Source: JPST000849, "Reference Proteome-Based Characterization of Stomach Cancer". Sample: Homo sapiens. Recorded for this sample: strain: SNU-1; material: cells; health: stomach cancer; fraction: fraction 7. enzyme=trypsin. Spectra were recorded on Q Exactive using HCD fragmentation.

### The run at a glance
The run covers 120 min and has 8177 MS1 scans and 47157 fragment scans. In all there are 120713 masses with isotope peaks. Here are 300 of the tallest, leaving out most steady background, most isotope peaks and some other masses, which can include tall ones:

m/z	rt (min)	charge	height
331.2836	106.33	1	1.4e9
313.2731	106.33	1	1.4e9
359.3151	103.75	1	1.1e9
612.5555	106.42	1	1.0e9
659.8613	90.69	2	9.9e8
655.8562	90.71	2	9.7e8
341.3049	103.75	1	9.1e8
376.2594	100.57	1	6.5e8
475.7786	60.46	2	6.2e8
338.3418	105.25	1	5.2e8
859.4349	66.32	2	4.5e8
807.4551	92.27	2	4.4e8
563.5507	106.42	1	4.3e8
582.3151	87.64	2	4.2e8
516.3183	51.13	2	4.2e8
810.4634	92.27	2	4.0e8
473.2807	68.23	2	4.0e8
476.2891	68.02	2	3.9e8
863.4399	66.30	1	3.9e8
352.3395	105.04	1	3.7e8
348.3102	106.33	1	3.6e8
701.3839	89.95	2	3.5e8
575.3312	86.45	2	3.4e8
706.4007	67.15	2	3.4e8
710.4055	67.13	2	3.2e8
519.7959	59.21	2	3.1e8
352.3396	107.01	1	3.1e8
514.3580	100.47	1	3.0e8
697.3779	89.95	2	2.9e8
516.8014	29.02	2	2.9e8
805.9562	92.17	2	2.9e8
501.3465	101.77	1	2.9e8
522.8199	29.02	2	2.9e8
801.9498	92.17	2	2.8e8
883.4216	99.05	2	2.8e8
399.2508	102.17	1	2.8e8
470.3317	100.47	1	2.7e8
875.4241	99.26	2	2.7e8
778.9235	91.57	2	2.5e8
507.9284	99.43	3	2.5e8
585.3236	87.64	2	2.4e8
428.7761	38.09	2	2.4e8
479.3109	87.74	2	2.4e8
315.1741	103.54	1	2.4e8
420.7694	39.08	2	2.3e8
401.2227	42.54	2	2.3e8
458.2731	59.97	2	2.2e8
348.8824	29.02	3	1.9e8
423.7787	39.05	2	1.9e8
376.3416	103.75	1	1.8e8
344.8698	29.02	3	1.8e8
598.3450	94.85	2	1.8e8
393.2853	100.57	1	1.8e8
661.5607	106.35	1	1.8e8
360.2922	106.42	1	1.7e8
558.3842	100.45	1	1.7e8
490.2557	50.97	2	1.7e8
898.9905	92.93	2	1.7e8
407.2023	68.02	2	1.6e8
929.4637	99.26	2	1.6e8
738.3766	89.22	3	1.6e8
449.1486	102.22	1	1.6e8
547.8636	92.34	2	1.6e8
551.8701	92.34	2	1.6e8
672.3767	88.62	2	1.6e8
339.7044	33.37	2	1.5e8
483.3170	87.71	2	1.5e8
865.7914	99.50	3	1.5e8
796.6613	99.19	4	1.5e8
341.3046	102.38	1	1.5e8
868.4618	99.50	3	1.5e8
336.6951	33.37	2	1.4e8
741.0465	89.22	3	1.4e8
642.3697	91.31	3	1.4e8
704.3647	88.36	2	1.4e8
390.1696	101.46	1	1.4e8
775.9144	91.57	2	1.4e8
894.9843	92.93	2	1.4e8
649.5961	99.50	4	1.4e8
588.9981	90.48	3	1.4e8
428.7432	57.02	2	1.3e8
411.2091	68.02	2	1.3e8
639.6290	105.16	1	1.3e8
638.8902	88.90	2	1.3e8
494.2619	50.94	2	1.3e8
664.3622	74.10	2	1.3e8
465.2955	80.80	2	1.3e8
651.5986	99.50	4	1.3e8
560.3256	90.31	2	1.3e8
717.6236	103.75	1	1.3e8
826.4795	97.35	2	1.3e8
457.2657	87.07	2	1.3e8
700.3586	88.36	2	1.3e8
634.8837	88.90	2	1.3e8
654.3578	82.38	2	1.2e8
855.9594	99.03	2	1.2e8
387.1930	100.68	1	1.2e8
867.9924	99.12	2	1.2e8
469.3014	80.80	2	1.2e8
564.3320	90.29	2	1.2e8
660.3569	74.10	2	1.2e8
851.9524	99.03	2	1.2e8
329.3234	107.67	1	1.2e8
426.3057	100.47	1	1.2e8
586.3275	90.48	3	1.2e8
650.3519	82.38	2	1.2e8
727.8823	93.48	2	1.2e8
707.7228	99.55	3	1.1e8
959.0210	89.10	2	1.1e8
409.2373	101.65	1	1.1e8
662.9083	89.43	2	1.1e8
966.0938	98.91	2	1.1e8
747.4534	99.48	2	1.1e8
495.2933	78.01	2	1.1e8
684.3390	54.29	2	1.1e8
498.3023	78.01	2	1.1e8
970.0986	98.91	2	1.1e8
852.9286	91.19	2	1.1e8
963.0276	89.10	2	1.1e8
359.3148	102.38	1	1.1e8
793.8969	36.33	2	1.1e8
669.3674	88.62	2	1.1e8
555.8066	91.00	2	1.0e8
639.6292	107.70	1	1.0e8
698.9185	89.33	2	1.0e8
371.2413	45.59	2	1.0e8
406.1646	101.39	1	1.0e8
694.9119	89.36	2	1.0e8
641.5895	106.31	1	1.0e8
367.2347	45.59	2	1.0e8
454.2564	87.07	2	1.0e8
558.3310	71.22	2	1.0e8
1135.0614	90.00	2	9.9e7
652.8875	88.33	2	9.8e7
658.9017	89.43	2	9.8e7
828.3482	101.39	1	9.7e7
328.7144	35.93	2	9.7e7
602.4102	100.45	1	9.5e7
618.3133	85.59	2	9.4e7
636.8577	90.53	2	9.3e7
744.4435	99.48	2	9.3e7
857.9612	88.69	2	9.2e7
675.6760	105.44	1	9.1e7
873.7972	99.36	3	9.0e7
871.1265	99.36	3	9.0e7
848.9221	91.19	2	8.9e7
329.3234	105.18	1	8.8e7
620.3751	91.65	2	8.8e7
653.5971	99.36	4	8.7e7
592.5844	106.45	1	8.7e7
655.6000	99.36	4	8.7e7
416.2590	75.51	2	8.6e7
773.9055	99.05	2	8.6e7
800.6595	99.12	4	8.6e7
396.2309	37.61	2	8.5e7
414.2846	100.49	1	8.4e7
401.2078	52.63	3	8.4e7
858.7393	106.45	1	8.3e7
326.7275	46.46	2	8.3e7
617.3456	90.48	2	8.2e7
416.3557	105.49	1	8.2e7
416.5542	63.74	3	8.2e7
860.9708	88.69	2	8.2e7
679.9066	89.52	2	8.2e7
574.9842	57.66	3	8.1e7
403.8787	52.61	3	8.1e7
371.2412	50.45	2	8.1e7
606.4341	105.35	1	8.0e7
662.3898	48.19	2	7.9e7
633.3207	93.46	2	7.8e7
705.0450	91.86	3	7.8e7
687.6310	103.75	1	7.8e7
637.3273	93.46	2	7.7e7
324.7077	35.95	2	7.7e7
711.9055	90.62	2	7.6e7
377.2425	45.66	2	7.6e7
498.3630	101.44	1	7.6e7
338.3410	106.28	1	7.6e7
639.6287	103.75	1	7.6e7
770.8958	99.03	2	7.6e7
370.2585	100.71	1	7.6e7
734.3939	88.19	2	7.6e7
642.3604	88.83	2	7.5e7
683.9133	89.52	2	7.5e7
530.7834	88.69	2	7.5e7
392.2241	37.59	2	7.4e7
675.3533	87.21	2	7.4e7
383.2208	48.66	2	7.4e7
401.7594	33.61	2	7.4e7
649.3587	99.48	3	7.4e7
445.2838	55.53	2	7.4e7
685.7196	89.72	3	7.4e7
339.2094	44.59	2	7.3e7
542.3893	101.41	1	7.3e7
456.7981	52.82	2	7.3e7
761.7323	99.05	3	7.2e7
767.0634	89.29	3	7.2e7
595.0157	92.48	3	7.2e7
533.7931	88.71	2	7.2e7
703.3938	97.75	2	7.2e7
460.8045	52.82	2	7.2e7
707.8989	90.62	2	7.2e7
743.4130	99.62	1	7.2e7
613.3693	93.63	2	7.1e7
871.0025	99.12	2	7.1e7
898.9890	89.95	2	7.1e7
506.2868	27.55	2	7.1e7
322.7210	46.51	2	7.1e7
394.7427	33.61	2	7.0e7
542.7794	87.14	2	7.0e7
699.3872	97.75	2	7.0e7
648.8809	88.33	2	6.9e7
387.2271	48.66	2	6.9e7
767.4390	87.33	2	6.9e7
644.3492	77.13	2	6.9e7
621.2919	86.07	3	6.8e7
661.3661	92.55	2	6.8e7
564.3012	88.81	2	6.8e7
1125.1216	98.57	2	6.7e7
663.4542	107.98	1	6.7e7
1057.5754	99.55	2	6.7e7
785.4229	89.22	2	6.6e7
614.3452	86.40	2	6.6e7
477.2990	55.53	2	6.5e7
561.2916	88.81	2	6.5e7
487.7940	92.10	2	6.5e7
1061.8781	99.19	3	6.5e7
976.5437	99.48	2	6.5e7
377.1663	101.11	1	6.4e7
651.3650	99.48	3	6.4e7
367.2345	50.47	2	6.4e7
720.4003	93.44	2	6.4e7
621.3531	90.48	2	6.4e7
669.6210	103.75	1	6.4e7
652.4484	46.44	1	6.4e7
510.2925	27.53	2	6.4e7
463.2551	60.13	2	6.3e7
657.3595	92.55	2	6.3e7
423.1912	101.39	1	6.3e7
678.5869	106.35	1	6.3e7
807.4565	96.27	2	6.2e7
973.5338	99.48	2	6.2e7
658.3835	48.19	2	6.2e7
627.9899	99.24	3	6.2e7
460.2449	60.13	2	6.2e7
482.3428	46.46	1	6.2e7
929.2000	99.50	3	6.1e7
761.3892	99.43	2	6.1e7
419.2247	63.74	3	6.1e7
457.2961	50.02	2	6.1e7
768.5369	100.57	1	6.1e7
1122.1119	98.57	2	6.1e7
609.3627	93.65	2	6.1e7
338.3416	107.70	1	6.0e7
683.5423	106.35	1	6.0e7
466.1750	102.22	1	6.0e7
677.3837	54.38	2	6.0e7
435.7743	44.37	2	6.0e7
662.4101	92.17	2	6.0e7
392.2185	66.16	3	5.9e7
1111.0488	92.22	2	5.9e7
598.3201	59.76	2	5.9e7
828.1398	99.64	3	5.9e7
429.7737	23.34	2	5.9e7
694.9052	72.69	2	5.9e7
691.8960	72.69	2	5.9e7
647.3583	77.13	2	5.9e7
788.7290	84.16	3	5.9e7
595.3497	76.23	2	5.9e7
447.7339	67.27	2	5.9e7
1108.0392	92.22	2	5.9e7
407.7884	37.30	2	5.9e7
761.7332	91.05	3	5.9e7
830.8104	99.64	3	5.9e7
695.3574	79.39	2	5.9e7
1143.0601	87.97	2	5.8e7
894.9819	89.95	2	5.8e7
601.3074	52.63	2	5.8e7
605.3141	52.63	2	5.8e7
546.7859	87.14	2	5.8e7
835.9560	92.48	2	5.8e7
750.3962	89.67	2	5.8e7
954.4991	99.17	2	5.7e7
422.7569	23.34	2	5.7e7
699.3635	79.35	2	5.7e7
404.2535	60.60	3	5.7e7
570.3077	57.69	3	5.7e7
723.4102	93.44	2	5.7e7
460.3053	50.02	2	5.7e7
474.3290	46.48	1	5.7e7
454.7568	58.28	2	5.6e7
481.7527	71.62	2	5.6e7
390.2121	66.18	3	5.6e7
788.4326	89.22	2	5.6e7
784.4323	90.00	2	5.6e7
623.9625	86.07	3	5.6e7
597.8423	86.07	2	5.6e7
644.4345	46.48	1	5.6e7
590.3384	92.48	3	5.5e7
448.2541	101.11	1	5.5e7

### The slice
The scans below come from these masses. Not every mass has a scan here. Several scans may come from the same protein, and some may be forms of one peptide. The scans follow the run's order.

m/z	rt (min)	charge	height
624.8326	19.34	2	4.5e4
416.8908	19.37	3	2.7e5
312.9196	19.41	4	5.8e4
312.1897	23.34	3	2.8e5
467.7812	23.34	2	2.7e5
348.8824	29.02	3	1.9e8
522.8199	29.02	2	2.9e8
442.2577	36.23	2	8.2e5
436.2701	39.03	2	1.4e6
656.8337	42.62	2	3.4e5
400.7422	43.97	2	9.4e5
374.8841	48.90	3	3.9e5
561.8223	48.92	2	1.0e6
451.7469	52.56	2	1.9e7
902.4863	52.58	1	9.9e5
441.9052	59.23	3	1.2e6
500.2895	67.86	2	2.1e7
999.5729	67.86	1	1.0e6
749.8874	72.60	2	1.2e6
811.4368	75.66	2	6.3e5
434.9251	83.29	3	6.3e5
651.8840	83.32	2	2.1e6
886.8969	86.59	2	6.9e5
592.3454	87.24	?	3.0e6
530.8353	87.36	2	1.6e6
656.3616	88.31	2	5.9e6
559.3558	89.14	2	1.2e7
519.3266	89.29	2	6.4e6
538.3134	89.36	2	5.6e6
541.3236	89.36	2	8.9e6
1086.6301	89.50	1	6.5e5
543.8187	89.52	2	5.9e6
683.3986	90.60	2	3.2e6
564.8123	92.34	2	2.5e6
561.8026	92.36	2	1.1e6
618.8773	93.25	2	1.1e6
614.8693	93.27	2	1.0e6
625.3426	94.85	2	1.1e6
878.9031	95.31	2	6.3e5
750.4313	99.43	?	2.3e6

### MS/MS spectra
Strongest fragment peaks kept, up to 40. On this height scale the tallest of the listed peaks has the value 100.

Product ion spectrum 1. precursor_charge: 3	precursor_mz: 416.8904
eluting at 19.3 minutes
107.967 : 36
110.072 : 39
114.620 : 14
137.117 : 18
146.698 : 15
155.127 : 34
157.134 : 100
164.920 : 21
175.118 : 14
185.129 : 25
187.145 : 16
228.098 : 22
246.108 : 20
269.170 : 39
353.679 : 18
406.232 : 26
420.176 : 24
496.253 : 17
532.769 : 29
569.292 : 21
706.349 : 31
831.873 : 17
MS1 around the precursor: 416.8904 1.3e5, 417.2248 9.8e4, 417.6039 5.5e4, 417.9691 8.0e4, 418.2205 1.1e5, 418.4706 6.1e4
Sequence: ALSGTIHYHNK(+8)
Est. probability: 0.99
Source protein: Glycerol-3-phosphate acyltransferase 3 (GPAT3, Q53EU6)
Peak assignments: imm. H at 110.07, y1-H2O at 137.12, y1 at 155.13, a2 at 157.13, b2 at 185.13, internal SGT-H2O at 228.10, internal SGT at 246.11, y2 at 269.17, y5++ at 353.68, y3 at 406.23, y9++ at 532.77, y4 at 569.29, y5 at 706.35

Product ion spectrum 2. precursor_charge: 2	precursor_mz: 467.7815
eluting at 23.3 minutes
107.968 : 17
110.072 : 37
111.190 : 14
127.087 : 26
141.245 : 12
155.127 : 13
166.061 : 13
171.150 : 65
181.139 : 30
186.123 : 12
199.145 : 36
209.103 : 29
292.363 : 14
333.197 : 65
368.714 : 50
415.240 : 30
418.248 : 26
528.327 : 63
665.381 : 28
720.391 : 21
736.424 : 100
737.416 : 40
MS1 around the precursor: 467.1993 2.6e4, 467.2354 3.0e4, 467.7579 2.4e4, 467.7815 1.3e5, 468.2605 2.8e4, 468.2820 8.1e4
Sequence: VVAHLYAR(+6)
Est. probability: 0.99
Source protein: Tudor-interacting repair regulator protein (NUDT16L1, Q9BRJ7)
Peak assignments: imm. H at 110.07, a2 at 171.15, y1 at 181.14, b2 at 199.15, internal AH at 209.10, y5++ at 333.20, y6++ at 368.71, y3 at 415.24, y7++ at 418.25, y4 at 528.33, y5 at 665.38, y6 at 736.42

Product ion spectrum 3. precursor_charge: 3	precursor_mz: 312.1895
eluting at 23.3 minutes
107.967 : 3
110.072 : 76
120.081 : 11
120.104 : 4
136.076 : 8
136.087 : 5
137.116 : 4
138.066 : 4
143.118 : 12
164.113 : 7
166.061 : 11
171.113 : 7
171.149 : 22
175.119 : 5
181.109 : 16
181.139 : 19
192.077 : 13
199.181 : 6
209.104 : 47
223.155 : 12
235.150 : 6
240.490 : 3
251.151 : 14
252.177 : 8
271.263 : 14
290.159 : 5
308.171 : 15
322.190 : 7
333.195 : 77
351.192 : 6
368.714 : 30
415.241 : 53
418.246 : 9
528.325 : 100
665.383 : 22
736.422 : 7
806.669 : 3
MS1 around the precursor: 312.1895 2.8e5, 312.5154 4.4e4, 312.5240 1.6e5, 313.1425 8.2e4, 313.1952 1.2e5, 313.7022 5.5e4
Same neutral mass as scan 2, at another charge and at about the same time. Recurring here: that scan's y1, y3, y4, y5, y5++, y6, y6++ and y7++.
Sequence: VVAHLYAR(+6)
Est. probability: 0.99
Source protein: Tudor-interacting repair regulator protein (NUDT16L1, Q9BRJ7)
Peak assignments: imm. H at 110.07, imm. Y at 136.08, internal VA-CO at 143.12, y1-NH3 at 164.11, internal VA at 171.11, a2 at 171.15, internal AH-CO at 181.11, y1 at 181.14, internal AH at 209.10, internal HL-CO at 223.16, y2-NH3 at 235.15, internal HL at 251.15, y2 at 252.18, internal VAH at 308.17, internal AHL at 322.19, y5++ at 333.20, y6++ at 368.71, y3 at 415.24, y7++ at 418.25, y4 at 528.33, y5 at 665.38, y6 at 736.42

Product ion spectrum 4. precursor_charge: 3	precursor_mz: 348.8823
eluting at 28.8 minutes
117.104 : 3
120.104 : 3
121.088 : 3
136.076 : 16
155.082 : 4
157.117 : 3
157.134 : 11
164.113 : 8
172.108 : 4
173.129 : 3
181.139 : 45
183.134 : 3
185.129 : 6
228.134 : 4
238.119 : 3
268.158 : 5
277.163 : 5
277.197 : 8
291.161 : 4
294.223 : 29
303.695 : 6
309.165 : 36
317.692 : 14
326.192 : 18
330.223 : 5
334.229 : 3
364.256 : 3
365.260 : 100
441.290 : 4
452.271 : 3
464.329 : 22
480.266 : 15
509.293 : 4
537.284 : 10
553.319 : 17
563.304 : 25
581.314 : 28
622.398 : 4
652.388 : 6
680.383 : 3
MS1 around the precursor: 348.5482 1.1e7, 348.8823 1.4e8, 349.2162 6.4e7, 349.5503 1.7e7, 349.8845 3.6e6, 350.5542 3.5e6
Sequence: YR(+6)PGTVALR(+6)
Est. probability: 0.99
Source protein: Histone H3.3 (H3-3A, P84243) (or a close relative)
Peak assignments: imm. Y at 136.08, internal PG at 155.08, internal AL-CO at 157.13, y1-NH3 at 164.11, y1 at 181.14, y3++ at 183.13, internal AL at 185.13, y2-NH3 at 277.20, b5++ at 291.16, y2 at 294.22, b2-NH3 at 309.17, b2 at 326.19, y3 at 365.26, y8++ at 441.29, a4 at 452.27, y4 at 464.33, b4 at 480.27, a5 at 553.32, b5-H2O at 563.30, b5 at 581.31, y6 at 622.40, a6 at 652.39, b6 at 680.38

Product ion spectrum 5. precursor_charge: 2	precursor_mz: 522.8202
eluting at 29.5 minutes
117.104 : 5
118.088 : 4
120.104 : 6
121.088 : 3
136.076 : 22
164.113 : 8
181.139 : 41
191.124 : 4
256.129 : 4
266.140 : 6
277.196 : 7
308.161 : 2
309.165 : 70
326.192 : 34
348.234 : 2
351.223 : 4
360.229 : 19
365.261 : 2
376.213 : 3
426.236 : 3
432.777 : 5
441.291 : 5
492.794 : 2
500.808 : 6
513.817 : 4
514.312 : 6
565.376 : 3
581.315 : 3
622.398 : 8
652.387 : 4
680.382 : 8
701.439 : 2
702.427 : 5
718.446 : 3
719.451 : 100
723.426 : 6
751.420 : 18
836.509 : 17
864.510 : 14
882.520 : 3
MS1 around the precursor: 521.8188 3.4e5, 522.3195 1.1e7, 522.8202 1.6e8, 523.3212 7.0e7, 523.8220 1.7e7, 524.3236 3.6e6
The same neutral mass as scan 4, in a different charge state. Shared peaks include that scan's b2, b5, b6, y1, y3, y6 and y8++.
Sequence: YR(+6)PGTVALR(+6)
Est. probability: 0.99
Source protein: Histone H3.3 (H3-3A, P84243) (or a close relative)
Peak assignments: imm. Y at 136.08, y1-NH3 at 164.11, y1 at 181.14, internal PGT at 256.13, y2-NH3 at 277.20, b2-NH3 at 309.17, b2 at 326.19, y3-NH3 at 348.23, y7-H2O++ at 351.22, y7++ at 360.23, y3 at 365.26, b7++ at 376.21, internal PGTVA at 426.24, y8-NH3++ at 432.78, y8++ at 441.29, precursor-H2O++ at 513.82, precursor-NH3++ at 514.31, y5 at 565.38, b5 at 581.32, y6 at 622.40, a6 at 652.39, b6 at 680.38, y7-H2O at 701.44, y7-NH3 at 702.43, y7 at 719.45, a7 at 723.43, b7 at 751.42, a8 at 836.51, b8 at 864.51

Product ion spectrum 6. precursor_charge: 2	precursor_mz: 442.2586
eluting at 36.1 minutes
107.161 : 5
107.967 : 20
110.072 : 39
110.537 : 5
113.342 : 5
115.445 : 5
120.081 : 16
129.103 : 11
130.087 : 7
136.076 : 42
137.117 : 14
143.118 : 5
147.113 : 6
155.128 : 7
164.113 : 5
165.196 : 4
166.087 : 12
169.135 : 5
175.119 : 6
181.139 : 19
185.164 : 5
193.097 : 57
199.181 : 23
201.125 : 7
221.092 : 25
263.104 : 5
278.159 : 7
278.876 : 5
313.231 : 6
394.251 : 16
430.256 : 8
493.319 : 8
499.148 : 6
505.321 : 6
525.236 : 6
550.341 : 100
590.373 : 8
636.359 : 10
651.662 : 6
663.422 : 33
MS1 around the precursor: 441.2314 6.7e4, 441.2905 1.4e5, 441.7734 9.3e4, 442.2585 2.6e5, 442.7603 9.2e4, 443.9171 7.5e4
Sequence: GYIGVVNR(+6)
Est. probability: 0.99
Source protein: Dynamin-2 (DNM2, P50570) (or a close relative)
Peak assignments: imm. Y at 136.08, y1-NH3 at 164.11, y1 at 181.14, a2 at 193.10, b2 at 221.09, y2-NH3 at 278.16, y3 at 394.25, y4 at 493.32, y5 at 550.34, y6 at 663.42

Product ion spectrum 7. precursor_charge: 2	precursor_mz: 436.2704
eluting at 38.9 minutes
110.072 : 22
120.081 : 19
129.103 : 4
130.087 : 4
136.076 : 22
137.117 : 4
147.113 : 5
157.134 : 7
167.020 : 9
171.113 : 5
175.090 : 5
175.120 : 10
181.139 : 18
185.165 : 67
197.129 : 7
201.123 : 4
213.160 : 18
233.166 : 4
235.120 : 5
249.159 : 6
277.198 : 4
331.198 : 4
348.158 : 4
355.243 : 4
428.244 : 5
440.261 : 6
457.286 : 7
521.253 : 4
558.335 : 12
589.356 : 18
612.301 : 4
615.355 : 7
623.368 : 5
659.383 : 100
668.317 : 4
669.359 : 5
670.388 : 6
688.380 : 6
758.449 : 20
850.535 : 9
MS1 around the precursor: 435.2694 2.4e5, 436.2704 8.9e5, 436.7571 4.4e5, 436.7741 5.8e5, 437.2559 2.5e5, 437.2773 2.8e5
Sequence: IVTTYIR(+6)
Est. probability: 0.99
Source protein: Dynamin-2 (DNM2, P50570)
Peak assignments: imm. Y at 136.08, y1 at 181.14, a2 at 185.17, internal VT at 201.12, b2 at 213.16, y2-NH3 at 277.20, y3-NH3 at 440.26, y3 at 457.29, y4 at 558.34, y5 at 659.38, y6 at 758.45

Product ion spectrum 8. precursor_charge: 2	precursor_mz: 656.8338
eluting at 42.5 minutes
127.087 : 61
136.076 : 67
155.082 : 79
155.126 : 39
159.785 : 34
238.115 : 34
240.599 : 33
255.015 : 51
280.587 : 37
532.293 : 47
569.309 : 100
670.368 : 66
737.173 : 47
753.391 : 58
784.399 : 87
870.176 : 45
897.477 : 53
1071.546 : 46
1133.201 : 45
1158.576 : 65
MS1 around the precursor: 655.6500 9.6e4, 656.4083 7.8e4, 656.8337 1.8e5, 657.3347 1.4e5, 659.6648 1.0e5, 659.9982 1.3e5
Sequence: GPSSSLNTPGSFR(+6)
Est. probability: 0.99
Source protein: Nuclear distribution protein nudE homolog 1 (NDE1, Q9NXR1)
Peak assignments: a2 at 127.09, b2 at 155.08, y5 at 569.31, y7 at 784.40, y8 at 897.48, y10 at 1071.55, y11 at 1158.58

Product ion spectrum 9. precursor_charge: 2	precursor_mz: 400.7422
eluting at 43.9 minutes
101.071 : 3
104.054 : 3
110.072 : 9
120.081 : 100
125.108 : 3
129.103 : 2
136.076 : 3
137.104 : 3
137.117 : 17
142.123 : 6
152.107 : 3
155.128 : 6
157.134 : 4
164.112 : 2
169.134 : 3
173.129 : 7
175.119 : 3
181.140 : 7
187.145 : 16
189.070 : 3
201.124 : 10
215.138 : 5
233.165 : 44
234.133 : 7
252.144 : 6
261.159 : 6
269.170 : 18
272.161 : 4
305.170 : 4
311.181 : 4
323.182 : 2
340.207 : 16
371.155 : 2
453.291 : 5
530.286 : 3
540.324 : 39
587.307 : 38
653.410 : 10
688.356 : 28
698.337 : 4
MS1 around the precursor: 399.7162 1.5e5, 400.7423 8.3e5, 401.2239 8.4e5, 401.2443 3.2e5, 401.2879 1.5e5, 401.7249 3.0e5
Sequence: FLSLANK(+8)
Est. probability: 0.99
Source protein: U3 small nucleolar RNA-associated protein NOL7 (NOL7, Q9UMY1) (or a close relative)
Peak assignments: imm. F at 120.08, y1-H2O at 137.12, y1 at 155.13, internal LS-CO at 173.13, internal LS at 201.12, a2 at 233.17, y2-NH3 at 252.14, b2 at 261.16, y2 at 269.17, internal SLA at 272.16, y3-NH3 at 323.18, y3 at 340.21, y4 at 453.29, y5 at 540.32, y6 at 653.41

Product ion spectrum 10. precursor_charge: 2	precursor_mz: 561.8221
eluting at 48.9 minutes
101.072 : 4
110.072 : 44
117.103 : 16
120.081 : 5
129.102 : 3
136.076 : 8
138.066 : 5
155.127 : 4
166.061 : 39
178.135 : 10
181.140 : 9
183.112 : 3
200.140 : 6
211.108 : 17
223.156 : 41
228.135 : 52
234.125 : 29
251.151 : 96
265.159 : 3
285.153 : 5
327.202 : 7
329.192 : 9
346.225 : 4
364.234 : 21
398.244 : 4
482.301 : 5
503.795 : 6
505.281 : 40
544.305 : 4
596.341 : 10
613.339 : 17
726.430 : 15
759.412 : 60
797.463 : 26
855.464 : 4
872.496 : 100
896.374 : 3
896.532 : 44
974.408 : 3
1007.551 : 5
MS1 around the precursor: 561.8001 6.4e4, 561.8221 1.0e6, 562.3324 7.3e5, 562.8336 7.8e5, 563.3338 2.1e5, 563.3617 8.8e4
Sequence: LHLYNSLTR(+6)
Est. probability: 0.99
Source protein: Cysteine--tRNA ligase, cytoplasmic (CARS1, P49589)
Peak assignments: imm. H at 110.07, imm. Y at 136.08, y1 at 181.14, a2 at 223.16, b2 at 251.15, y2-NH3 at 265.16, b3-H2O at 346.23, b3 at 364.23, y4 at 482.30, y8++ at 505.28, y5 at 596.34, y6 at 759.41, y7-NH3 at 855.46, y7 at 872.50

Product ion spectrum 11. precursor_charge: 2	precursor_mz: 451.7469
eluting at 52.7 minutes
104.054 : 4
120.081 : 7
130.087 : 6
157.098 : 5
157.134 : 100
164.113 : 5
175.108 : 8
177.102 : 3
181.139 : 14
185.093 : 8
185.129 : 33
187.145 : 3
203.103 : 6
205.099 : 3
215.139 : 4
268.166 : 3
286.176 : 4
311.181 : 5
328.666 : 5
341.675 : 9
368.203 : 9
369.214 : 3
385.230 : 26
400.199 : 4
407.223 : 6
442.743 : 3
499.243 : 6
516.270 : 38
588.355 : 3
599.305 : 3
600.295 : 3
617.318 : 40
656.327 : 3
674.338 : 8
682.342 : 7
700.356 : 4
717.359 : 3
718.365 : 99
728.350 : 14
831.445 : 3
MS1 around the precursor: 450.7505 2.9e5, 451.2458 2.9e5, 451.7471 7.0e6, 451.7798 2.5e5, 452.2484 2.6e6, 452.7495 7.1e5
Sequence: ALTTMGFR(+6)
Est. probability: 0.99
Source protein: Sorcin (SRI, P30626)
Peak assignments: imm. M at 104.05, imm. F at 120.08, a2 at 157.13, y1-NH3 at 164.11, internal TT-CO at 175.11, internal GF-CO at 177.10, y1 at 181.14, internal TT-H2O at 185.09, b2 at 185.13, internal LT-CO at 187.15, internal TT at 203.10, internal GF at 205.10, internal LT at 215.14, b3-H2O at 268.17, b3 at 286.18, y2-NH3 at 311.18, y3-NH3 at 368.20, b4-H2O at 369.21, y3 at 385.23, y7-H2O++ at 407.22, precursor-H2O++ at 442.74, y4-NH3 at 499.24, y4 at 516.27, y5-H2O at 599.31, y5-NH3 at 600.30, y5 at 617.32, y6-H2O at 700.36, y6 at 718.37, y7 at 831.45

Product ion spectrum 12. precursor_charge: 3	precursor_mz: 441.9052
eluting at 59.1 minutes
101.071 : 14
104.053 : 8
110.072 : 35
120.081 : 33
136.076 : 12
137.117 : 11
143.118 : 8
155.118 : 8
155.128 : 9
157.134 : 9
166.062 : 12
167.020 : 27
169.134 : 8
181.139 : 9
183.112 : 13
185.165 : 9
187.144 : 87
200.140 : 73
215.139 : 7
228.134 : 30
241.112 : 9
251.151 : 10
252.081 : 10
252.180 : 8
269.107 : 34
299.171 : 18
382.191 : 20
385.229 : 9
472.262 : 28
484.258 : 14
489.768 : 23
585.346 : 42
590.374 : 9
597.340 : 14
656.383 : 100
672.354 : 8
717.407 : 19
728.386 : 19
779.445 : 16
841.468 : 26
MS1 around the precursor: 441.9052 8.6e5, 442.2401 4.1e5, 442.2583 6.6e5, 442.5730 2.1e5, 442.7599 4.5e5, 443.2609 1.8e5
Sequence: TIMHLMINNTK(+8)
Est. probability: 0.99
Source protein: Dynamin-2 (DNM2, P50570) (or a close relative)
Peak assignments: imm. M at 104.05, imm. H at 110.07, y1-H2O at 137.12, y1 at 155.13, a2 at 187.14, b2 at 215.14, y5++ at 299.17, internal IMH at 382.19, internal LMIN at 472.26, y4 at 484.26, y8++ at 489.77, y5 at 597.34, y6 at 728.39, y7 at 841.47

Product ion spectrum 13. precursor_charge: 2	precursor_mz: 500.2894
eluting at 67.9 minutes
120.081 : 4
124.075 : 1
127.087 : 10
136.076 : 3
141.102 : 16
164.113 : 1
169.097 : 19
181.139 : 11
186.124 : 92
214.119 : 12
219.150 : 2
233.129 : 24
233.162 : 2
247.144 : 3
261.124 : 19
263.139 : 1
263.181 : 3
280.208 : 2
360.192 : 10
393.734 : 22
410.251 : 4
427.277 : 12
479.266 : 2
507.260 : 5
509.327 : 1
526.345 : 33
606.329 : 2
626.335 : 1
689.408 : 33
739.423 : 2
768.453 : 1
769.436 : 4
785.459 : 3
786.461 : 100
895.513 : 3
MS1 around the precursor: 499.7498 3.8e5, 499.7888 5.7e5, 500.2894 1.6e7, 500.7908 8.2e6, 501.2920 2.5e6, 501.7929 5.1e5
Sequence: NVPYVFVR(+6)
Est. probability: 0.99
Source protein: NHP2-like protein 1 (SNU13, P55769)
Peak assignments: imm. F at 120.08, imm. Y at 136.08, y1-NH3 at 164.11, y1 at 181.14, a2 at 186.12, b2 at 214.12, internal VF-CO at 219.15, internal PY-CO at 233.13, internal VF at 247.14, internal PY at 261.12, internal YV at 263.14, y2-NH3 at 263.18, y2 at 280.21, internal VPY at 360.19, y6++ at 393.73, y3-NH3 at 410.25, y3 at 427.28, internal PYVF at 507.26, y4 at 526.35, internal PYVFV at 606.33, y5 at 689.41, y6-NH3 at 769.44, y6 at 786.46

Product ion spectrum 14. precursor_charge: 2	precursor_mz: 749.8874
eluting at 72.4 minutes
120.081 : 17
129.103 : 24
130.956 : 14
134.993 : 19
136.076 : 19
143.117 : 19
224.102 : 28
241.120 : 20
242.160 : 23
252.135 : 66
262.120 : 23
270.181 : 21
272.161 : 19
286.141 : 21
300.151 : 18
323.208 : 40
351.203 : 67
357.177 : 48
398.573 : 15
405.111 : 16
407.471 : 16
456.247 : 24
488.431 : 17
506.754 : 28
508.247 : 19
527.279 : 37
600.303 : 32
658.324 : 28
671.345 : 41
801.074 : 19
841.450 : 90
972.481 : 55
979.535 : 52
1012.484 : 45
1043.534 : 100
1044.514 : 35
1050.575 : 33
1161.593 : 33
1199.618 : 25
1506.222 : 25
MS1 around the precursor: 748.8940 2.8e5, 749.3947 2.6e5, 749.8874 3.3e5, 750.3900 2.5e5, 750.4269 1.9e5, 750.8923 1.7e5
Sequence: ADIGVAMGIAGSDVSK(+8)
Est. probability: 0.99
Source protein: Sodium/potassium-transporting ATPase subunit alpha-1 (ATP1A1, P05023) (or a close relative)
Peak assignments: y2 at 242.16, internal IGV at 270.18, a3 at 272.16, internal DIG at 286.14, b3 at 300.15, b4 at 357.18, b5 at 456.25, b6 at 527.28, y6 at 600.30, b7 at 658.32, y7 at 671.35, y9 at 841.45, y10 at 972.48, b12 at 1043.53, y13 at 1199.62

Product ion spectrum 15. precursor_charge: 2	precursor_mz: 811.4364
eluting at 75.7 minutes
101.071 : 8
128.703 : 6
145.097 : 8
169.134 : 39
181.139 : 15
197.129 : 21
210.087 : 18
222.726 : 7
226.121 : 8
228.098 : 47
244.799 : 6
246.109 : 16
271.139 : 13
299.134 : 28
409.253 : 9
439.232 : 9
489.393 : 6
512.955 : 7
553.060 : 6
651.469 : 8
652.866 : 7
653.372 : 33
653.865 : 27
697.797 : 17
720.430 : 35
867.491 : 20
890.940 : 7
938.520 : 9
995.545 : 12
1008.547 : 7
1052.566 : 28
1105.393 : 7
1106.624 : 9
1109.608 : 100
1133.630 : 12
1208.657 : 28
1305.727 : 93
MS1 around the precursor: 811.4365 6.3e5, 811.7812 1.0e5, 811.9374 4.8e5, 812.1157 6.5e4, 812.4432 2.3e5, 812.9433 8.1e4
Sequence: GSTAPVGGGAFPTIVER(+6)
Est. probability: 0.99
Source protein: Protein disulfide-isomerase A6 (PDIA6, Q15084)
Peak assignments: internal PV-CO at 169.13, y1 at 181.14, internal PV at 197.13, b3-H2O at 228.10, b3 at 246.11, internal VGGG at 271.14, b4-H2O at 299.13, y3 at 409.25, internal PVGGGA at 439.23, y13++ at 653.37, y6 at 720.43, y7 at 867.49, y9 at 995.55, y10 at 1052.57, y11 at 1109.61, y12 at 1208.66, y13 at 1305.73

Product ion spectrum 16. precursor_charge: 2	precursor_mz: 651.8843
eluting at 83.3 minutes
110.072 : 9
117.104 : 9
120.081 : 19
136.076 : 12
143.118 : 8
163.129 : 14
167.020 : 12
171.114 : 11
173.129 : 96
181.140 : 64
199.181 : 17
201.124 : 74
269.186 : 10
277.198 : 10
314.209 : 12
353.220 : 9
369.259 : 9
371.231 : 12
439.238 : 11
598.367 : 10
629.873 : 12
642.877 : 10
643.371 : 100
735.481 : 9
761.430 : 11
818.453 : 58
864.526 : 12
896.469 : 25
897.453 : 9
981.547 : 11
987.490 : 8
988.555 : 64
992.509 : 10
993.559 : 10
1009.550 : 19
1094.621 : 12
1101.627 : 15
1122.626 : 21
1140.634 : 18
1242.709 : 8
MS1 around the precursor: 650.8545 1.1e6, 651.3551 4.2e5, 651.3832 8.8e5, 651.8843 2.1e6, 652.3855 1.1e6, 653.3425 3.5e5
Sequence: R(+6)FEELTNLIR(+6)
Est. probability: 0.99
Source protein: Eukaryotic translation initiation factor 3 subunit C-like protein (EIF3CL, B5ME19) (or a close relative)
Peak assignments: imm. F at 120.08, y1-H2O at 163.13, y1 at 181.14, y2-NH3 at 277.20, b3 at 439.24, precursor-H2O++ at 642.88, precursor-NH3++ at 643.37, y6 at 735.48, y7 at 864.53, b7 at 896.47, a8 at 981.55, b8-NH3 at 992.51, y8 at 993.56, b8 at 1009.55, b9 at 1122.63, y9 at 1140.63

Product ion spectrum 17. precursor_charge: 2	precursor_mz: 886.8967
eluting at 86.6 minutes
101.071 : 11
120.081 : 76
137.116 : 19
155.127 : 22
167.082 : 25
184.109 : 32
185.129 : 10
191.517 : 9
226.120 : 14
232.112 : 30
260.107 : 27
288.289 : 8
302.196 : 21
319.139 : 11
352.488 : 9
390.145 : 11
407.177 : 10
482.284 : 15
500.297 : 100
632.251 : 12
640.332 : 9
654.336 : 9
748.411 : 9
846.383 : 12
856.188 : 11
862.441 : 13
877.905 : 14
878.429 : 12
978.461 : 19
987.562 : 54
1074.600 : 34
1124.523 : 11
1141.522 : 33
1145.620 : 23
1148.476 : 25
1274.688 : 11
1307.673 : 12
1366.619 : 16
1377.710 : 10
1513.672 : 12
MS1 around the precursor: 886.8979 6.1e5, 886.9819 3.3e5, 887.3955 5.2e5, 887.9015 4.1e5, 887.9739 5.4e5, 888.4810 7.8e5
Sequence: QMFGNADM(ox)NTFPTFK(+8)
Est. probability: 0.99
Source protein: ATP synthase peripheral stalk subunit F6, mitochondrial (ATP5PF, P18859)
Peak assignments: a1 at 101.07, imm. F at 120.08, y1-H2O at 137.12, y1 at 155.13, a2 at 232.11, b2 at 260.11, y2 at 302.20, internal FGN at 319.14, b3-NH3 at 390.15, b3 at 407.18, y4-H2O at 482.28, y4 at 500.30, b6-NH3 at 632.25, y6 at 748.41, y9 at 1124.52, y12 at 1366.62, y13 at 1513.67

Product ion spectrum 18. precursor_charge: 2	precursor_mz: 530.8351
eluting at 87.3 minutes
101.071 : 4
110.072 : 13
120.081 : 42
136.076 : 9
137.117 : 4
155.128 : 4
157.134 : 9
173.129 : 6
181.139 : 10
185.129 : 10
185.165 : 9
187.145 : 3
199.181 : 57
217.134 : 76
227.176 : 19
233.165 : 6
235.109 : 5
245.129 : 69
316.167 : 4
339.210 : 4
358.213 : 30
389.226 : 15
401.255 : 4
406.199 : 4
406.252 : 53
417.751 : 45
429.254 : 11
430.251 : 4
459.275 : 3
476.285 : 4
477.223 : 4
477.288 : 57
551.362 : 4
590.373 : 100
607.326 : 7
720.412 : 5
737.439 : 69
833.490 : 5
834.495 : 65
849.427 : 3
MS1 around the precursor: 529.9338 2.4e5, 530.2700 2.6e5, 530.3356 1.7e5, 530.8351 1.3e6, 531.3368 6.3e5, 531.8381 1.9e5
Sequence: LLPFLAPGAR(+6)
Est. probability: 0.99
Source protein: Protein HGH1 homolog (HGH1, Q9BTY7)
Peak assignments: imm. F at 120.08, internal LA-CO at 157.13, y1 at 181.14, internal LA at 185.13, a2 at 199.18, internal PF-CO at 217.13, b2 at 227.18, internal PF at 245.13, internal LPF at 358.21, y4-NH3 at 389.23, y4 at 406.25, y8++ at 417.75, internal PFLA at 429.25, y5 at 477.29, y6 at 590.37, y7-NH3 at 720.41, y7 at 737.44, y8 at 834.50

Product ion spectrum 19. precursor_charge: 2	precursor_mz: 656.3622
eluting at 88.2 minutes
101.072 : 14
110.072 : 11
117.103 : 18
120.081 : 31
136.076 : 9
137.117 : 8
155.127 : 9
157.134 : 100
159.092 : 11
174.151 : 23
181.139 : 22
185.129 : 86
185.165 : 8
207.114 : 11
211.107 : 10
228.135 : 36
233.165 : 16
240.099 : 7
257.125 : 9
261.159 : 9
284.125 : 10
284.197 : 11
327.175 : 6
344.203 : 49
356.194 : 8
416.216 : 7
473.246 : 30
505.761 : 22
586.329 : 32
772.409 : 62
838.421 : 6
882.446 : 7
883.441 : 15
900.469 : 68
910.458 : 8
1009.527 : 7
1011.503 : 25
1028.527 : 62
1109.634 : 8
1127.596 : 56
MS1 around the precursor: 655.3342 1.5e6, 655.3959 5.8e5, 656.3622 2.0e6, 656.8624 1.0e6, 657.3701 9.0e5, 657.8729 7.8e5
Sequence: AIVQQWLEYR(+6)
Est. probability: 0.99
Source protein: Eukaryotic translation elongation factor 1 epsilon-1 (EEF1E1, O43324)
Peak assignments: imm. Q at 101.07, imm. Y at 136.08, a2 at 157.13, imm. W at 159.09, y1 at 181.14, b2 at 185.13, internal VQ at 228.14, internal QQ at 257.13, b3 at 284.20, y2-NH3 at 327.18, y2 at 344.20, internal VQQ at 356.19, y3 at 473.25, y7-H2O++ at 505.76, y4 at 586.33, y5 at 772.41, y6-NH3 at 883.44, y6 at 900.47, y7-NH3 at 1011.50, y7 at 1028.53, y8 at 1127.60

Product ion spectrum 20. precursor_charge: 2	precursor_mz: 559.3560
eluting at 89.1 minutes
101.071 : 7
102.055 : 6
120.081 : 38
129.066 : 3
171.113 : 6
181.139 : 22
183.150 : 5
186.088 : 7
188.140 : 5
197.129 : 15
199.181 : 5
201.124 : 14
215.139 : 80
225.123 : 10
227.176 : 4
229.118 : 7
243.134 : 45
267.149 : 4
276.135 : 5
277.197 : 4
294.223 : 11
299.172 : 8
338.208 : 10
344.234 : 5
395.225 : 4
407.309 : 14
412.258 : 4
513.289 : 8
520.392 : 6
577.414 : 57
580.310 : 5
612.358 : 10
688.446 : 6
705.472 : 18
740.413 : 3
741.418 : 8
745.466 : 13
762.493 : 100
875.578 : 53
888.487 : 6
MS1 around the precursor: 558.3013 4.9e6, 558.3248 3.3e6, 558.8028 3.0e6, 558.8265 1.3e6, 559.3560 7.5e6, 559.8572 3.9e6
Sequence: ELLGQGLLLR(+6)
Est. probability: 0.99
Source protein: Eukaryotic translation initiation factor 3 subunit C-like protein (EIF3CL, B5ME19) (or a close relative)
Peak assignments: imm. Q at 101.07, a1 at 102.06, internal LG at 171.11, y1 at 181.14, internal GQ at 186.09, internal LL-CO at 199.18, a2 at 215.14, b2-H2O at 225.12, internal LL at 227.18, b2 at 243.13, y2-NH3 at 277.20, y2 at 294.22, internal LGQ at 299.17, b3-H2O at 338.21, b4-H2O at 395.23, y3 at 407.31, internal LLGQ at 412.26, y4 at 520.39, y5 at 577.41, b6-H2O at 580.31, y6-NH3 at 688.45, y6 at 705.47, y7-NH3 at 745.47, y7 at 762.49, y8 at 875.58

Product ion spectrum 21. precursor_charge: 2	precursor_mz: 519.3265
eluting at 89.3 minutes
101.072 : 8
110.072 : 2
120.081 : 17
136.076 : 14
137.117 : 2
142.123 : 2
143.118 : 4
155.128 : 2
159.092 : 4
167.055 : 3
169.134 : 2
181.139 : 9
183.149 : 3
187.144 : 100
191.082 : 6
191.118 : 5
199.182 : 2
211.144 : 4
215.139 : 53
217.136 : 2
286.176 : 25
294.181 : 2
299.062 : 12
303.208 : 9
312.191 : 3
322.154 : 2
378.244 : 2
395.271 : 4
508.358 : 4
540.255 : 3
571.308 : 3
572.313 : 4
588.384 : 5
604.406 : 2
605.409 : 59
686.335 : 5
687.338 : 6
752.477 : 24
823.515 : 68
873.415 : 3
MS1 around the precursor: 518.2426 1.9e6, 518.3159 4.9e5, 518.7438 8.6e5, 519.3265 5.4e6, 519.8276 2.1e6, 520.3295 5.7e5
Sequence: TLAFPLTIR(+6)
Est. probability: 0.99
Source protein: Endothelial protein C receptor (PROCR, Q9UNN8)
Peak assignments: imm. F at 120.08, y1 at 181.14, internal PL-CO at 183.15, a2 at 187.14, internal PL at 211.14, b2 at 215.14, b3 at 286.18, internal PLT-H2O at 294.18, y5++ at 303.21, internal PLT at 312.19, y3-NH3 at 378.24, y3 at 395.27, y4 at 508.36, y5-NH3 at 588.38, y5 at 605.41, y6 at 752.48, y7 at 823.52

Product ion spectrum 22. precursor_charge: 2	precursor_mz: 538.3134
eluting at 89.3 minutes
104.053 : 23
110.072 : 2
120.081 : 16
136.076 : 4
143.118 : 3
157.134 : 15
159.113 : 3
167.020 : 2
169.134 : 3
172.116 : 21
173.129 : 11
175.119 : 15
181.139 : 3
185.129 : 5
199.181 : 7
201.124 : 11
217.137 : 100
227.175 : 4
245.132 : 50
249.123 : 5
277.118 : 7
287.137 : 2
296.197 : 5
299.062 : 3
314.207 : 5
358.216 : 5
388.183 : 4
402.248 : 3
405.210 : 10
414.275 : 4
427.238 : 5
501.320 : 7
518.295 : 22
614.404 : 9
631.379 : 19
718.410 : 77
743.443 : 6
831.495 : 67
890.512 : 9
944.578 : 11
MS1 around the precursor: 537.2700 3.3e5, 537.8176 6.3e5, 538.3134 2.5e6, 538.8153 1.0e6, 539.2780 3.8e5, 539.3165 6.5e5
Sequence: MLISILTER
Est. probability: 0.99
Source protein: Annexin A3 (ANXA3, P12429)
Peak assignments: imm. M at 104.05, internal IS-CO at 173.13, y1 at 175.12, internal LI-CO at 199.18, internal IS at 201.12, a2 at 217.14, internal LI at 227.18, b2 at 245.13, y2-NH3 at 287.14, internal LIS-H2O at 296.20, internal LIS at 314.21, b3 at 358.22, y3-NH3 at 388.18, y3 at 405.21, b4-H2O at 427.24, y4 at 518.30, y5 at 631.38, y6 at 718.41, y7 at 831.50, y8 at 944.58

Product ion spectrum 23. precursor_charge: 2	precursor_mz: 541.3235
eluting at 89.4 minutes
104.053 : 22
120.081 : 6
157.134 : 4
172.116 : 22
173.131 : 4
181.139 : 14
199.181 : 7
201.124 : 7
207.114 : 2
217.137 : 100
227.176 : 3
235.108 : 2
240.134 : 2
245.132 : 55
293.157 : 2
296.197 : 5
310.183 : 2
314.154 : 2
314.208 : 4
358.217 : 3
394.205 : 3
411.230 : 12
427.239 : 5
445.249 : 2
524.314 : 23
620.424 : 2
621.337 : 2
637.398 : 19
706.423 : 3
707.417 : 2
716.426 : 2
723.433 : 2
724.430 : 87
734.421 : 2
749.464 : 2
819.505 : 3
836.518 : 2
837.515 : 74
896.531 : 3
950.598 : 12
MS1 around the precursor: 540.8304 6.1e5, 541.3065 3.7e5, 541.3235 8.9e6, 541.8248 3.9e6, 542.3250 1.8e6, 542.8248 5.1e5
Against scan 22, the neutral mass is about 6.02 Da heavier. Recurring here: scan 22's b2 and b3. Moved by the same mass: that scan's y1 to 181.14, y3 to 411.23, y4 to 524.31, y5 to 637.40, y6 to 724.43.
Sequence: MLISILTER(+6)
Est. probability: 0.99
Source protein: Annexin A3 (ANXA3, P12429)
Peak assignments: imm. M at 104.05, internal IS-CO at 173.13, y1 at 181.14, internal LI-CO at 199.18, internal IS at 201.12, a2 at 217.14, internal LI at 227.18, b2 at 245.13, y2-NH3 at 293.16, internal LIS-H2O at 296.20, y2 at 310.18, internal LIS at 314.21, b3 at 358.22, y3-NH3 at 394.21, y3 at 411.23, b4-H2O at 427.24, b4 at 445.25, y4 at 524.31, y5 at 637.40, y6-H2O at 706.42, y6 at 724.43, y7-H2O at 819.51, y7 at 837.52, y8 at 950.60

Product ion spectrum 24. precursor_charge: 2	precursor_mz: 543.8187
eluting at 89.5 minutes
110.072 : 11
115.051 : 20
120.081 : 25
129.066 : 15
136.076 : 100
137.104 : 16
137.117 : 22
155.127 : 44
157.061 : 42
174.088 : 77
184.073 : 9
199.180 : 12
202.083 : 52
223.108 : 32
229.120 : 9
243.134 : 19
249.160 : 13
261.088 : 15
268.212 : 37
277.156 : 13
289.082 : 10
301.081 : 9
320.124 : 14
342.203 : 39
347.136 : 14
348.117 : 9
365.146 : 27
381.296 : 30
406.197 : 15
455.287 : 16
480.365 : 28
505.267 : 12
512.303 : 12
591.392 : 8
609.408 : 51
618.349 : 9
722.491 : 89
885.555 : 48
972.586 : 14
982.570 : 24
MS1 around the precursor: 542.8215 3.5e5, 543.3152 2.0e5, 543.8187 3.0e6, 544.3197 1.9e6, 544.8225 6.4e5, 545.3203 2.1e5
Sequence: NSYLEVLLK(+8)
Est. probability: 0.99
Source protein: Protein disulfide-isomerase A6 (PDIA6, Q15084)
Peak assignments: imm. Y at 136.08, y1-H2O at 137.12, y1 at 155.13, a2 at 174.09, b2-H2O at 184.07, b2 at 202.08, internal EV at 229.12, internal LE at 243.13, internal YL-CO at 249.16, y2 at 268.21, internal YL at 277.16, internal LEV at 342.20, b3-H2O at 347.14, b3-NH3 at 348.12, b3 at 365.15, y3 at 381.30, internal YLE at 406.20, internal LEVL at 455.29, y4 at 480.37, internal YLEV at 505.27, y5-H2O at 591.39, y5 at 609.41, y6 at 722.49, y7 at 885.56, y8 at 972.59

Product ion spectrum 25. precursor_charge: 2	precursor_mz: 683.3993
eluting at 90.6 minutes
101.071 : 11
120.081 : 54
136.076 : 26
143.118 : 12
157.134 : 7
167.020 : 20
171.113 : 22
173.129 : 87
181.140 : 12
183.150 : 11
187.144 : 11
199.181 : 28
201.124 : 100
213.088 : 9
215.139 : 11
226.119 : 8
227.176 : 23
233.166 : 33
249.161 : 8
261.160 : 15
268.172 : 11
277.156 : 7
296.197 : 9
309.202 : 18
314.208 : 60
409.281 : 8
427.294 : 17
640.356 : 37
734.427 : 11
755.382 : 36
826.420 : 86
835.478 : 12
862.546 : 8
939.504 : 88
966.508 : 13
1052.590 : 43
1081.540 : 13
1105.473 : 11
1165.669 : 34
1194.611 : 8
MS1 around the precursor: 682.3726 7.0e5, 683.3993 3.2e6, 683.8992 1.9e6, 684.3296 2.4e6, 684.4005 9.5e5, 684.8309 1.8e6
Sequence: TVLLLADQMISR(+6)
Est. probability: 0.99
Source protein: Casein kinase I isoform delta (CSNK1D, P48730) (or a close relative)
Peak assignments: imm. Q at 101.07, a2 at 173.13, y1 at 181.14, internal LL-CO at 199.18, b2 at 201.12, internal LL at 227.18, y2 at 268.17, b3-H2O at 296.20, b3 at 314.21, b4-H2O at 409.28, b4 at 427.29, y5 at 640.36, y6 at 755.38, y7 at 826.42, y8 at 939.50, y9 at 1052.59, y10 at 1165.67

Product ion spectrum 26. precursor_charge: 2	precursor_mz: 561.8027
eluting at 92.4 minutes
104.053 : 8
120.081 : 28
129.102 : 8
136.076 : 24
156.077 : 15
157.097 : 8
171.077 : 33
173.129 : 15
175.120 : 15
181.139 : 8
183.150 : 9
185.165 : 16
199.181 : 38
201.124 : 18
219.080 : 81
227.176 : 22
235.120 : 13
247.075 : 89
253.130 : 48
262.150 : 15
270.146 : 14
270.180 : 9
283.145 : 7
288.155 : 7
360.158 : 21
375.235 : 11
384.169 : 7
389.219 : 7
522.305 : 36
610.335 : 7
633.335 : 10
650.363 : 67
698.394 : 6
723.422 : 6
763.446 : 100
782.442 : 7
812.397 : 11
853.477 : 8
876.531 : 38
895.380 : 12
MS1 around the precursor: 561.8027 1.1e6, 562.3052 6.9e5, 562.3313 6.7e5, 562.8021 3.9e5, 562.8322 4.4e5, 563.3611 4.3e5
Sequence: DMILQFISR
Est. probability: 0.99
Source protein: Dynamin-2 (DNM2, P50570)
Peak assignments: imm. M at 104.05, imm. F at 120.08, internal IS-CO at 173.13, y1 at 175.12, internal IL-CO at 199.18, internal IS at 201.12, a2 at 219.08, internal IL at 227.18, b2 at 247.08, y2 at 262.15, b3 at 360.16, y3 at 375.24, internal LQF at 389.22, y4 at 522.31, y5-NH3 at 633.34, y5 at 650.36, y6 at 763.45, y7 at 876.53

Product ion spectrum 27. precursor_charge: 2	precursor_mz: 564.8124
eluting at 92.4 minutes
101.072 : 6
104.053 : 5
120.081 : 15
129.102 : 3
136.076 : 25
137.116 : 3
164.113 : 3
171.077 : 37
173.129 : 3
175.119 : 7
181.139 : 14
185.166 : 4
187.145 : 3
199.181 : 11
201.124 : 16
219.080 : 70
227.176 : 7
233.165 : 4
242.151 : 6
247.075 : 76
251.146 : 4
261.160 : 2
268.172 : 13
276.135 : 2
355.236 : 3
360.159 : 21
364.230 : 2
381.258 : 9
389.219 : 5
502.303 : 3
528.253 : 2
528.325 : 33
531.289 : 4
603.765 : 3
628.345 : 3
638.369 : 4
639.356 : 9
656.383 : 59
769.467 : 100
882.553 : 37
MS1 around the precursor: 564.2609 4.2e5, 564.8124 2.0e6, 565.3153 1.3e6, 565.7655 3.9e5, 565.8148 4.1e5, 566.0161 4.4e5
Against scan 26, the neutral mass is about 6.02 Da heavier. Recurring here: that scan's b2 and b3. Moved by the same mass: that scan's y1 to 181.14, y2 to 268.17, y3 to 381.26, y4 to 528.33, y5 to 656.38.
Sequence: DMILQFISR(+6)
Est. probability: 0.99
Source protein: Dynamin-2 (DNM2, P50570)
Peak assignments: imm. Q at 101.07, imm. M at 104.05, imm. F at 120.08, y1-NH3 at 164.11, internal IS-CO at 173.13, y1 at 181.14, internal IL-CO at 199.18, internal IS at 201.12, a2 at 219.08, internal IL at 227.18, internal FI-CO at 233.17, internal LQ at 242.15, b2 at 247.08, y2-NH3 at 251.15, internal FI at 261.16, y2 at 268.17, internal QF at 276.14, internal ILQ at 355.24, b3 at 360.16, y3-NH3 at 364.23, y3 at 381.26, internal LQF at 389.22, internal ILQF at 502.30, y4 at 528.33, y5-H2O at 638.37, y5-NH3 at 639.36, y5 at 656.38, y6 at 769.47, y7 at 882.55

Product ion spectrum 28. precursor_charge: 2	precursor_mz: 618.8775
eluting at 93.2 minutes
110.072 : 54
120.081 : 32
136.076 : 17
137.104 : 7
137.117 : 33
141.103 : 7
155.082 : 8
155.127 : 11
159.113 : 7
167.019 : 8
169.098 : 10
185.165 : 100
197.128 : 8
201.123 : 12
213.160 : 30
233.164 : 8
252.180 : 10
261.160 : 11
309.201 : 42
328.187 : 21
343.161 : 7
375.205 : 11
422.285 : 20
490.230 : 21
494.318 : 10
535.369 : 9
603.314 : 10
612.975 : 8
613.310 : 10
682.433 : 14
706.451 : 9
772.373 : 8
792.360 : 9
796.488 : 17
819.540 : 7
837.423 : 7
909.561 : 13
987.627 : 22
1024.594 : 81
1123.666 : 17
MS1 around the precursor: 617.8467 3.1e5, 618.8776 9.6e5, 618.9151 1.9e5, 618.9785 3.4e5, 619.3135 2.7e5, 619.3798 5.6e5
Sequence: IVDLNFLIGPK(+8)
Est. probability: 0.99
Source protein: General transcription and DNA repair factor IIH helicase/translocase subunit XPB (ERCC3, P19447)
Peak assignments: imm. F at 120.08, y1-H2O at 137.12, internal GP at 155.08, y1 at 155.13, a2 at 185.17, b2 at 213.16, internal FL-CO at 233.16, y2 at 252.18, internal FL at 261.16, y3 at 309.20, b3 at 328.19, internal DLN at 343.16, internal LNF at 375.21, y4 at 422.29, internal DLNF at 490.23, y5 at 535.37, y6 at 682.43, y7 at 796.49, y8 at 909.56, y9 at 1024.59, y10 at 1123.67

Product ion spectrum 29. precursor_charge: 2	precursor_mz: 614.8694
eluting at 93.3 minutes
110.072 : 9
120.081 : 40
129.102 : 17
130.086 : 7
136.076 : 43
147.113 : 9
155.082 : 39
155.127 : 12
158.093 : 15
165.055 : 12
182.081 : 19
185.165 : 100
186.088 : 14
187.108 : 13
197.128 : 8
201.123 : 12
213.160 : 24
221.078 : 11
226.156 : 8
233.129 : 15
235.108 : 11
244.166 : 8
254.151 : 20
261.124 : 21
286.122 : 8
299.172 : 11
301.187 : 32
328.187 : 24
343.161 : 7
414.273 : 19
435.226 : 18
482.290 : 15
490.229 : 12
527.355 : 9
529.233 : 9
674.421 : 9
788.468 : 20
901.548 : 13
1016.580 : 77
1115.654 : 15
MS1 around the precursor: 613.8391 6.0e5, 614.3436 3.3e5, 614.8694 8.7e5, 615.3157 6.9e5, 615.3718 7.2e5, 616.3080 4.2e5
Compared with scan 28, the neutral mass is about 8.02 Da lighter. The peaks in common include that scan's b2 and b3. Moved by the same mass: scan 28's y1 to 147.11, y2 to 244.17, y3 to 301.19, y4 to 414.27, y5 to 527.36.
Sequence: IVDLNFLIGPK
Est. probability: 0.99
Source protein: General transcription and DNA repair factor IIH helicase/translocase subunit XPB (ERCC3, P19447)
Peak assignments: imm. F at 120.08, y1-H2O at 129.10, y1-NH3 at 130.09, y1 at 147.11, internal GP at 155.08, a2 at 185.17, b2 at 213.16, y2-H2O at 226.16, y2 at 244.17, y3 at 301.19, b3 at 328.19, internal DLN at 343.16, y4 at 414.27, internal DLNF at 490.23, y5 at 527.36, y6 at 674.42, y7 at 788.47, y8 at 901.55, y9 at 1016.58, y10 at 1115.65

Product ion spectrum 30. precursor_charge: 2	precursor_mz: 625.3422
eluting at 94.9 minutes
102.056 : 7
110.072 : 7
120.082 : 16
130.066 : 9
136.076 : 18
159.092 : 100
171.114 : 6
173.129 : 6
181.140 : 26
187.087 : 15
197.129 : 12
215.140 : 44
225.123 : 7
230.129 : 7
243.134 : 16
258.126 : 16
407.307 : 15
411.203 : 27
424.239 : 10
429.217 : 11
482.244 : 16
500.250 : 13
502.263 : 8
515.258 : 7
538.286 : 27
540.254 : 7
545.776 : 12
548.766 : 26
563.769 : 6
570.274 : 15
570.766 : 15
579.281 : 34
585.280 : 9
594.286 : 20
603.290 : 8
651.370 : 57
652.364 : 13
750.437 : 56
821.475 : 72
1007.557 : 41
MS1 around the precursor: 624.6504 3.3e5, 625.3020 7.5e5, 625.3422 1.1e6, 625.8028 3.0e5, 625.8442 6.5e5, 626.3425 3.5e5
Sequence: ELWAVLNGWR(+6)
Est. probability: 0.99
Source protein: Sorcin (SRI, P30626)
Peak assignments: a1 at 102.06, imm. W at 159.09, internal AV at 171.11, y1 at 181.14, a2 at 215.14, b2-H2O at 225.12, internal WA-CO at 230.13, b2 at 243.13, internal WA at 258.13, b3-H2O at 411.20, y3 at 424.24, b3 at 429.22, b4-H2O at 482.24, b4 at 500.25, y4 at 538.29, y5 at 651.37, y6 at 750.44, y7 at 821.48, y8 at 1007.56

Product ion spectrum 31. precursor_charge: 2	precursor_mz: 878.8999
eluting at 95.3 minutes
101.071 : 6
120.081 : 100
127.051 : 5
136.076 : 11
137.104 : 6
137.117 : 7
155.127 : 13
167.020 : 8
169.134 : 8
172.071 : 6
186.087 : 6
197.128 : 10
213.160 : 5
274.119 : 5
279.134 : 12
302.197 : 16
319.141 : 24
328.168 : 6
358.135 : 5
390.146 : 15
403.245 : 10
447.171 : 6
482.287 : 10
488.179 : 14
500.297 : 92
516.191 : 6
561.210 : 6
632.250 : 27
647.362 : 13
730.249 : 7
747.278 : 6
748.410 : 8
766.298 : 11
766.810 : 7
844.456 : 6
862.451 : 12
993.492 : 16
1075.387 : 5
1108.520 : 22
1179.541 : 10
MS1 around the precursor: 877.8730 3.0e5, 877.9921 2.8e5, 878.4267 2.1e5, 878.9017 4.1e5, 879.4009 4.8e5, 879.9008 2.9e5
Compared with scan 17, the neutral mass is about 15.99 Da lighter. Recurring here: scan 17's y1, y2, y4 and y6. Shifted by that mass: that scan's y9 to 1108.52.
Sequence: QMFGNADMNTFPTFK(+8)
Est. probability: 0.99
Source protein: ATP synthase peripheral stalk subunit F6, mitochondrial (ATP5PF, P18859)
Peak assignments: a1 at 101.07, imm. F at 120.08, y1-H2O at 137.12, y1 at 155.13, internal GN at 172.07, internal NA at 186.09, y2 at 302.20, internal FGN at 319.14, internal GNAD at 358.14, b3-NH3 at 390.15, y3 at 403.25, b4-NH3 at 447.17, y4-H2O at 482.29, y4 at 500.30, b5-NH3 at 561.21, b6-NH3 at 632.25, y5 at 647.36, b7-NH3 at 747.28, y6 at 748.41, y7-H2O at 844.46, y7 at 862.45, y8 at 993.49, y9 at 1108.52, y10 at 1179.54

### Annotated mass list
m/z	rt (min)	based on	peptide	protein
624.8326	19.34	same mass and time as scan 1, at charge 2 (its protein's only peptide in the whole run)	ALSGTIHYHNK(+8)	GPAT3 (rests on one peptide)
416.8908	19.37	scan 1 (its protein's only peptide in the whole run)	ALSGTIHYHNK(+8)	GPAT3 (rests on one peptide)
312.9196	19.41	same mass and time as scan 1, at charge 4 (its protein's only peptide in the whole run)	ALSGTIHYHNK(+8)	GPAT3 (rests on one peptide)
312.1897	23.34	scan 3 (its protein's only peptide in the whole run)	VVAHLYAR(+6)	NUDT16L1 (rests on one peptide)
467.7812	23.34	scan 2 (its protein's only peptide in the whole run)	VVAHLYAR(+6)	NUDT16L1 (rests on one peptide)
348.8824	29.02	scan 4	YR(+6)PGTVALR(+6)	H3-3A (or a close relative)
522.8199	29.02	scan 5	YR(+6)PGTVALR(+6)	H3-3A (or a close relative)
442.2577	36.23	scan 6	GYIGVVNR(+6)	DNM2 (or a close relative)
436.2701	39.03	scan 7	IVTTYIR(+6)	DNM2
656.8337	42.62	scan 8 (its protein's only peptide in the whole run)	GPSSSLNTPGSFR(+6)	NDE1 (rests on one peptide)
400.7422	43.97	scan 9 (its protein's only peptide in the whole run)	FLSLANK(+8)	NOL7 (or a close relative) (rests on one peptide)
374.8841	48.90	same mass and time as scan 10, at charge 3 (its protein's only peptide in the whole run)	LHLYNSLTR(+6)	CARS1 (rests on one peptide)
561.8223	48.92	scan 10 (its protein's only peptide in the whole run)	LHLYNSLTR(+6)	CARS1 (rests on one peptide)
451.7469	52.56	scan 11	ALTTMGFR(+6)	SRI
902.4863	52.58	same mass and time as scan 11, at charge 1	ALTTMGFR(+6)	SRI
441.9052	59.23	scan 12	TIMHLMINNTK(+8)	DNM2 (or a close relative)
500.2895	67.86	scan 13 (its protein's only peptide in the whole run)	NVPYVFVR(+6)	SNU13 (rests on one peptide)
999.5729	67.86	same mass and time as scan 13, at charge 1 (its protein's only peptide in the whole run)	NVPYVFVR(+6)	SNU13 (rests on one peptide)
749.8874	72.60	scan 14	ADIGVAMGIAGSDVSK(+8)	ATP1A1 (or a close relative)
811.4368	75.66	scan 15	GSTAPVGGGAFPTIVER(+6)	PDIA6
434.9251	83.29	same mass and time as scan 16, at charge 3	R(+6)FEELTNLIR(+6)	EIF3CL (or a close relative)
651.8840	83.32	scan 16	R(+6)FEELTNLIR(+6)	EIF3CL (or a close relative)
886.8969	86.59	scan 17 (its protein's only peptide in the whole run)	QMFGNADM(ox)NTFPTFK(+8)	ATP5PF (rests on one peptide)
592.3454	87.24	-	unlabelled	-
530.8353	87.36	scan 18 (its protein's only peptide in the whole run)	LLPFLAPGAR(+6)	HGH1 (rests on one peptide)
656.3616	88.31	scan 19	AIVQQWLEYR(+6)	EEF1E1
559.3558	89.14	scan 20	ELLGQGLLLR(+6)	EIF3CL (or a close relative)
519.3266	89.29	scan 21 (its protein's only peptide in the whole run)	TLAFPLTIR(+6)	PROCR (rests on one peptide)
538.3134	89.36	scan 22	MLISILTER	ANXA3
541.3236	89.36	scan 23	MLISILTER(+6)	ANXA3
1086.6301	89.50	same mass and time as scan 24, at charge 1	NSYLEVLLK(+8)	PDIA6
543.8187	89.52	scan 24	NSYLEVLLK(+8)	PDIA6
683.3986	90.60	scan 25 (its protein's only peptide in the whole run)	TVLLLADQMISR(+6)	CSNK1D (or a close relative) (rests on one peptide)
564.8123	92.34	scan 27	DMILQFISR(+6)	DNM2
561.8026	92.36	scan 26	DMILQFISR	DNM2
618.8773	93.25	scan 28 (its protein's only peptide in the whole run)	IVDLNFLIGPK(+8)	ERCC3 (rests on one peptide)
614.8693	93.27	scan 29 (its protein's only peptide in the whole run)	IVDLNFLIGPK	ERCC3 (rests on one peptide)
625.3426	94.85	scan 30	ELWAVLNGWR(+6)	SRI
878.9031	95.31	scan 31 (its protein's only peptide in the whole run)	QMFGNADMNTFPTFK(+8)	ATP5PF (rests on one peptide)
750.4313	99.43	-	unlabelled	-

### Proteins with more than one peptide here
- Scans 6, 7, 12, 26 and 27: 4 peptides of Dynamin-2 (DNM2, P50570). These scans cover residues 158-166, 230-237, 459-465 and 678-688 of its 870 residues. 2 of the peptides could also come from a close relative.
- Scans 11 and 30: 2 peptides of Sorcin (SRI, P30626). These scans cover residues 97-106 and 128-135 of its 198 residues.
- Scans 15 and 24: 2 peptides of Protein disulfide-isomerase A6 (PDIA6, Q15084). These scans cover residues 314-322 and 393-409 of its 440 residues.
- Scans 16 and 20: 2 peptides of Eukaryotic translation initiation factor 3 subunit C-like protein (EIF3CL, B5ME19). These scans cover residues 56-65 and 645-654 of its 914 residues. Each could also come from a close relative.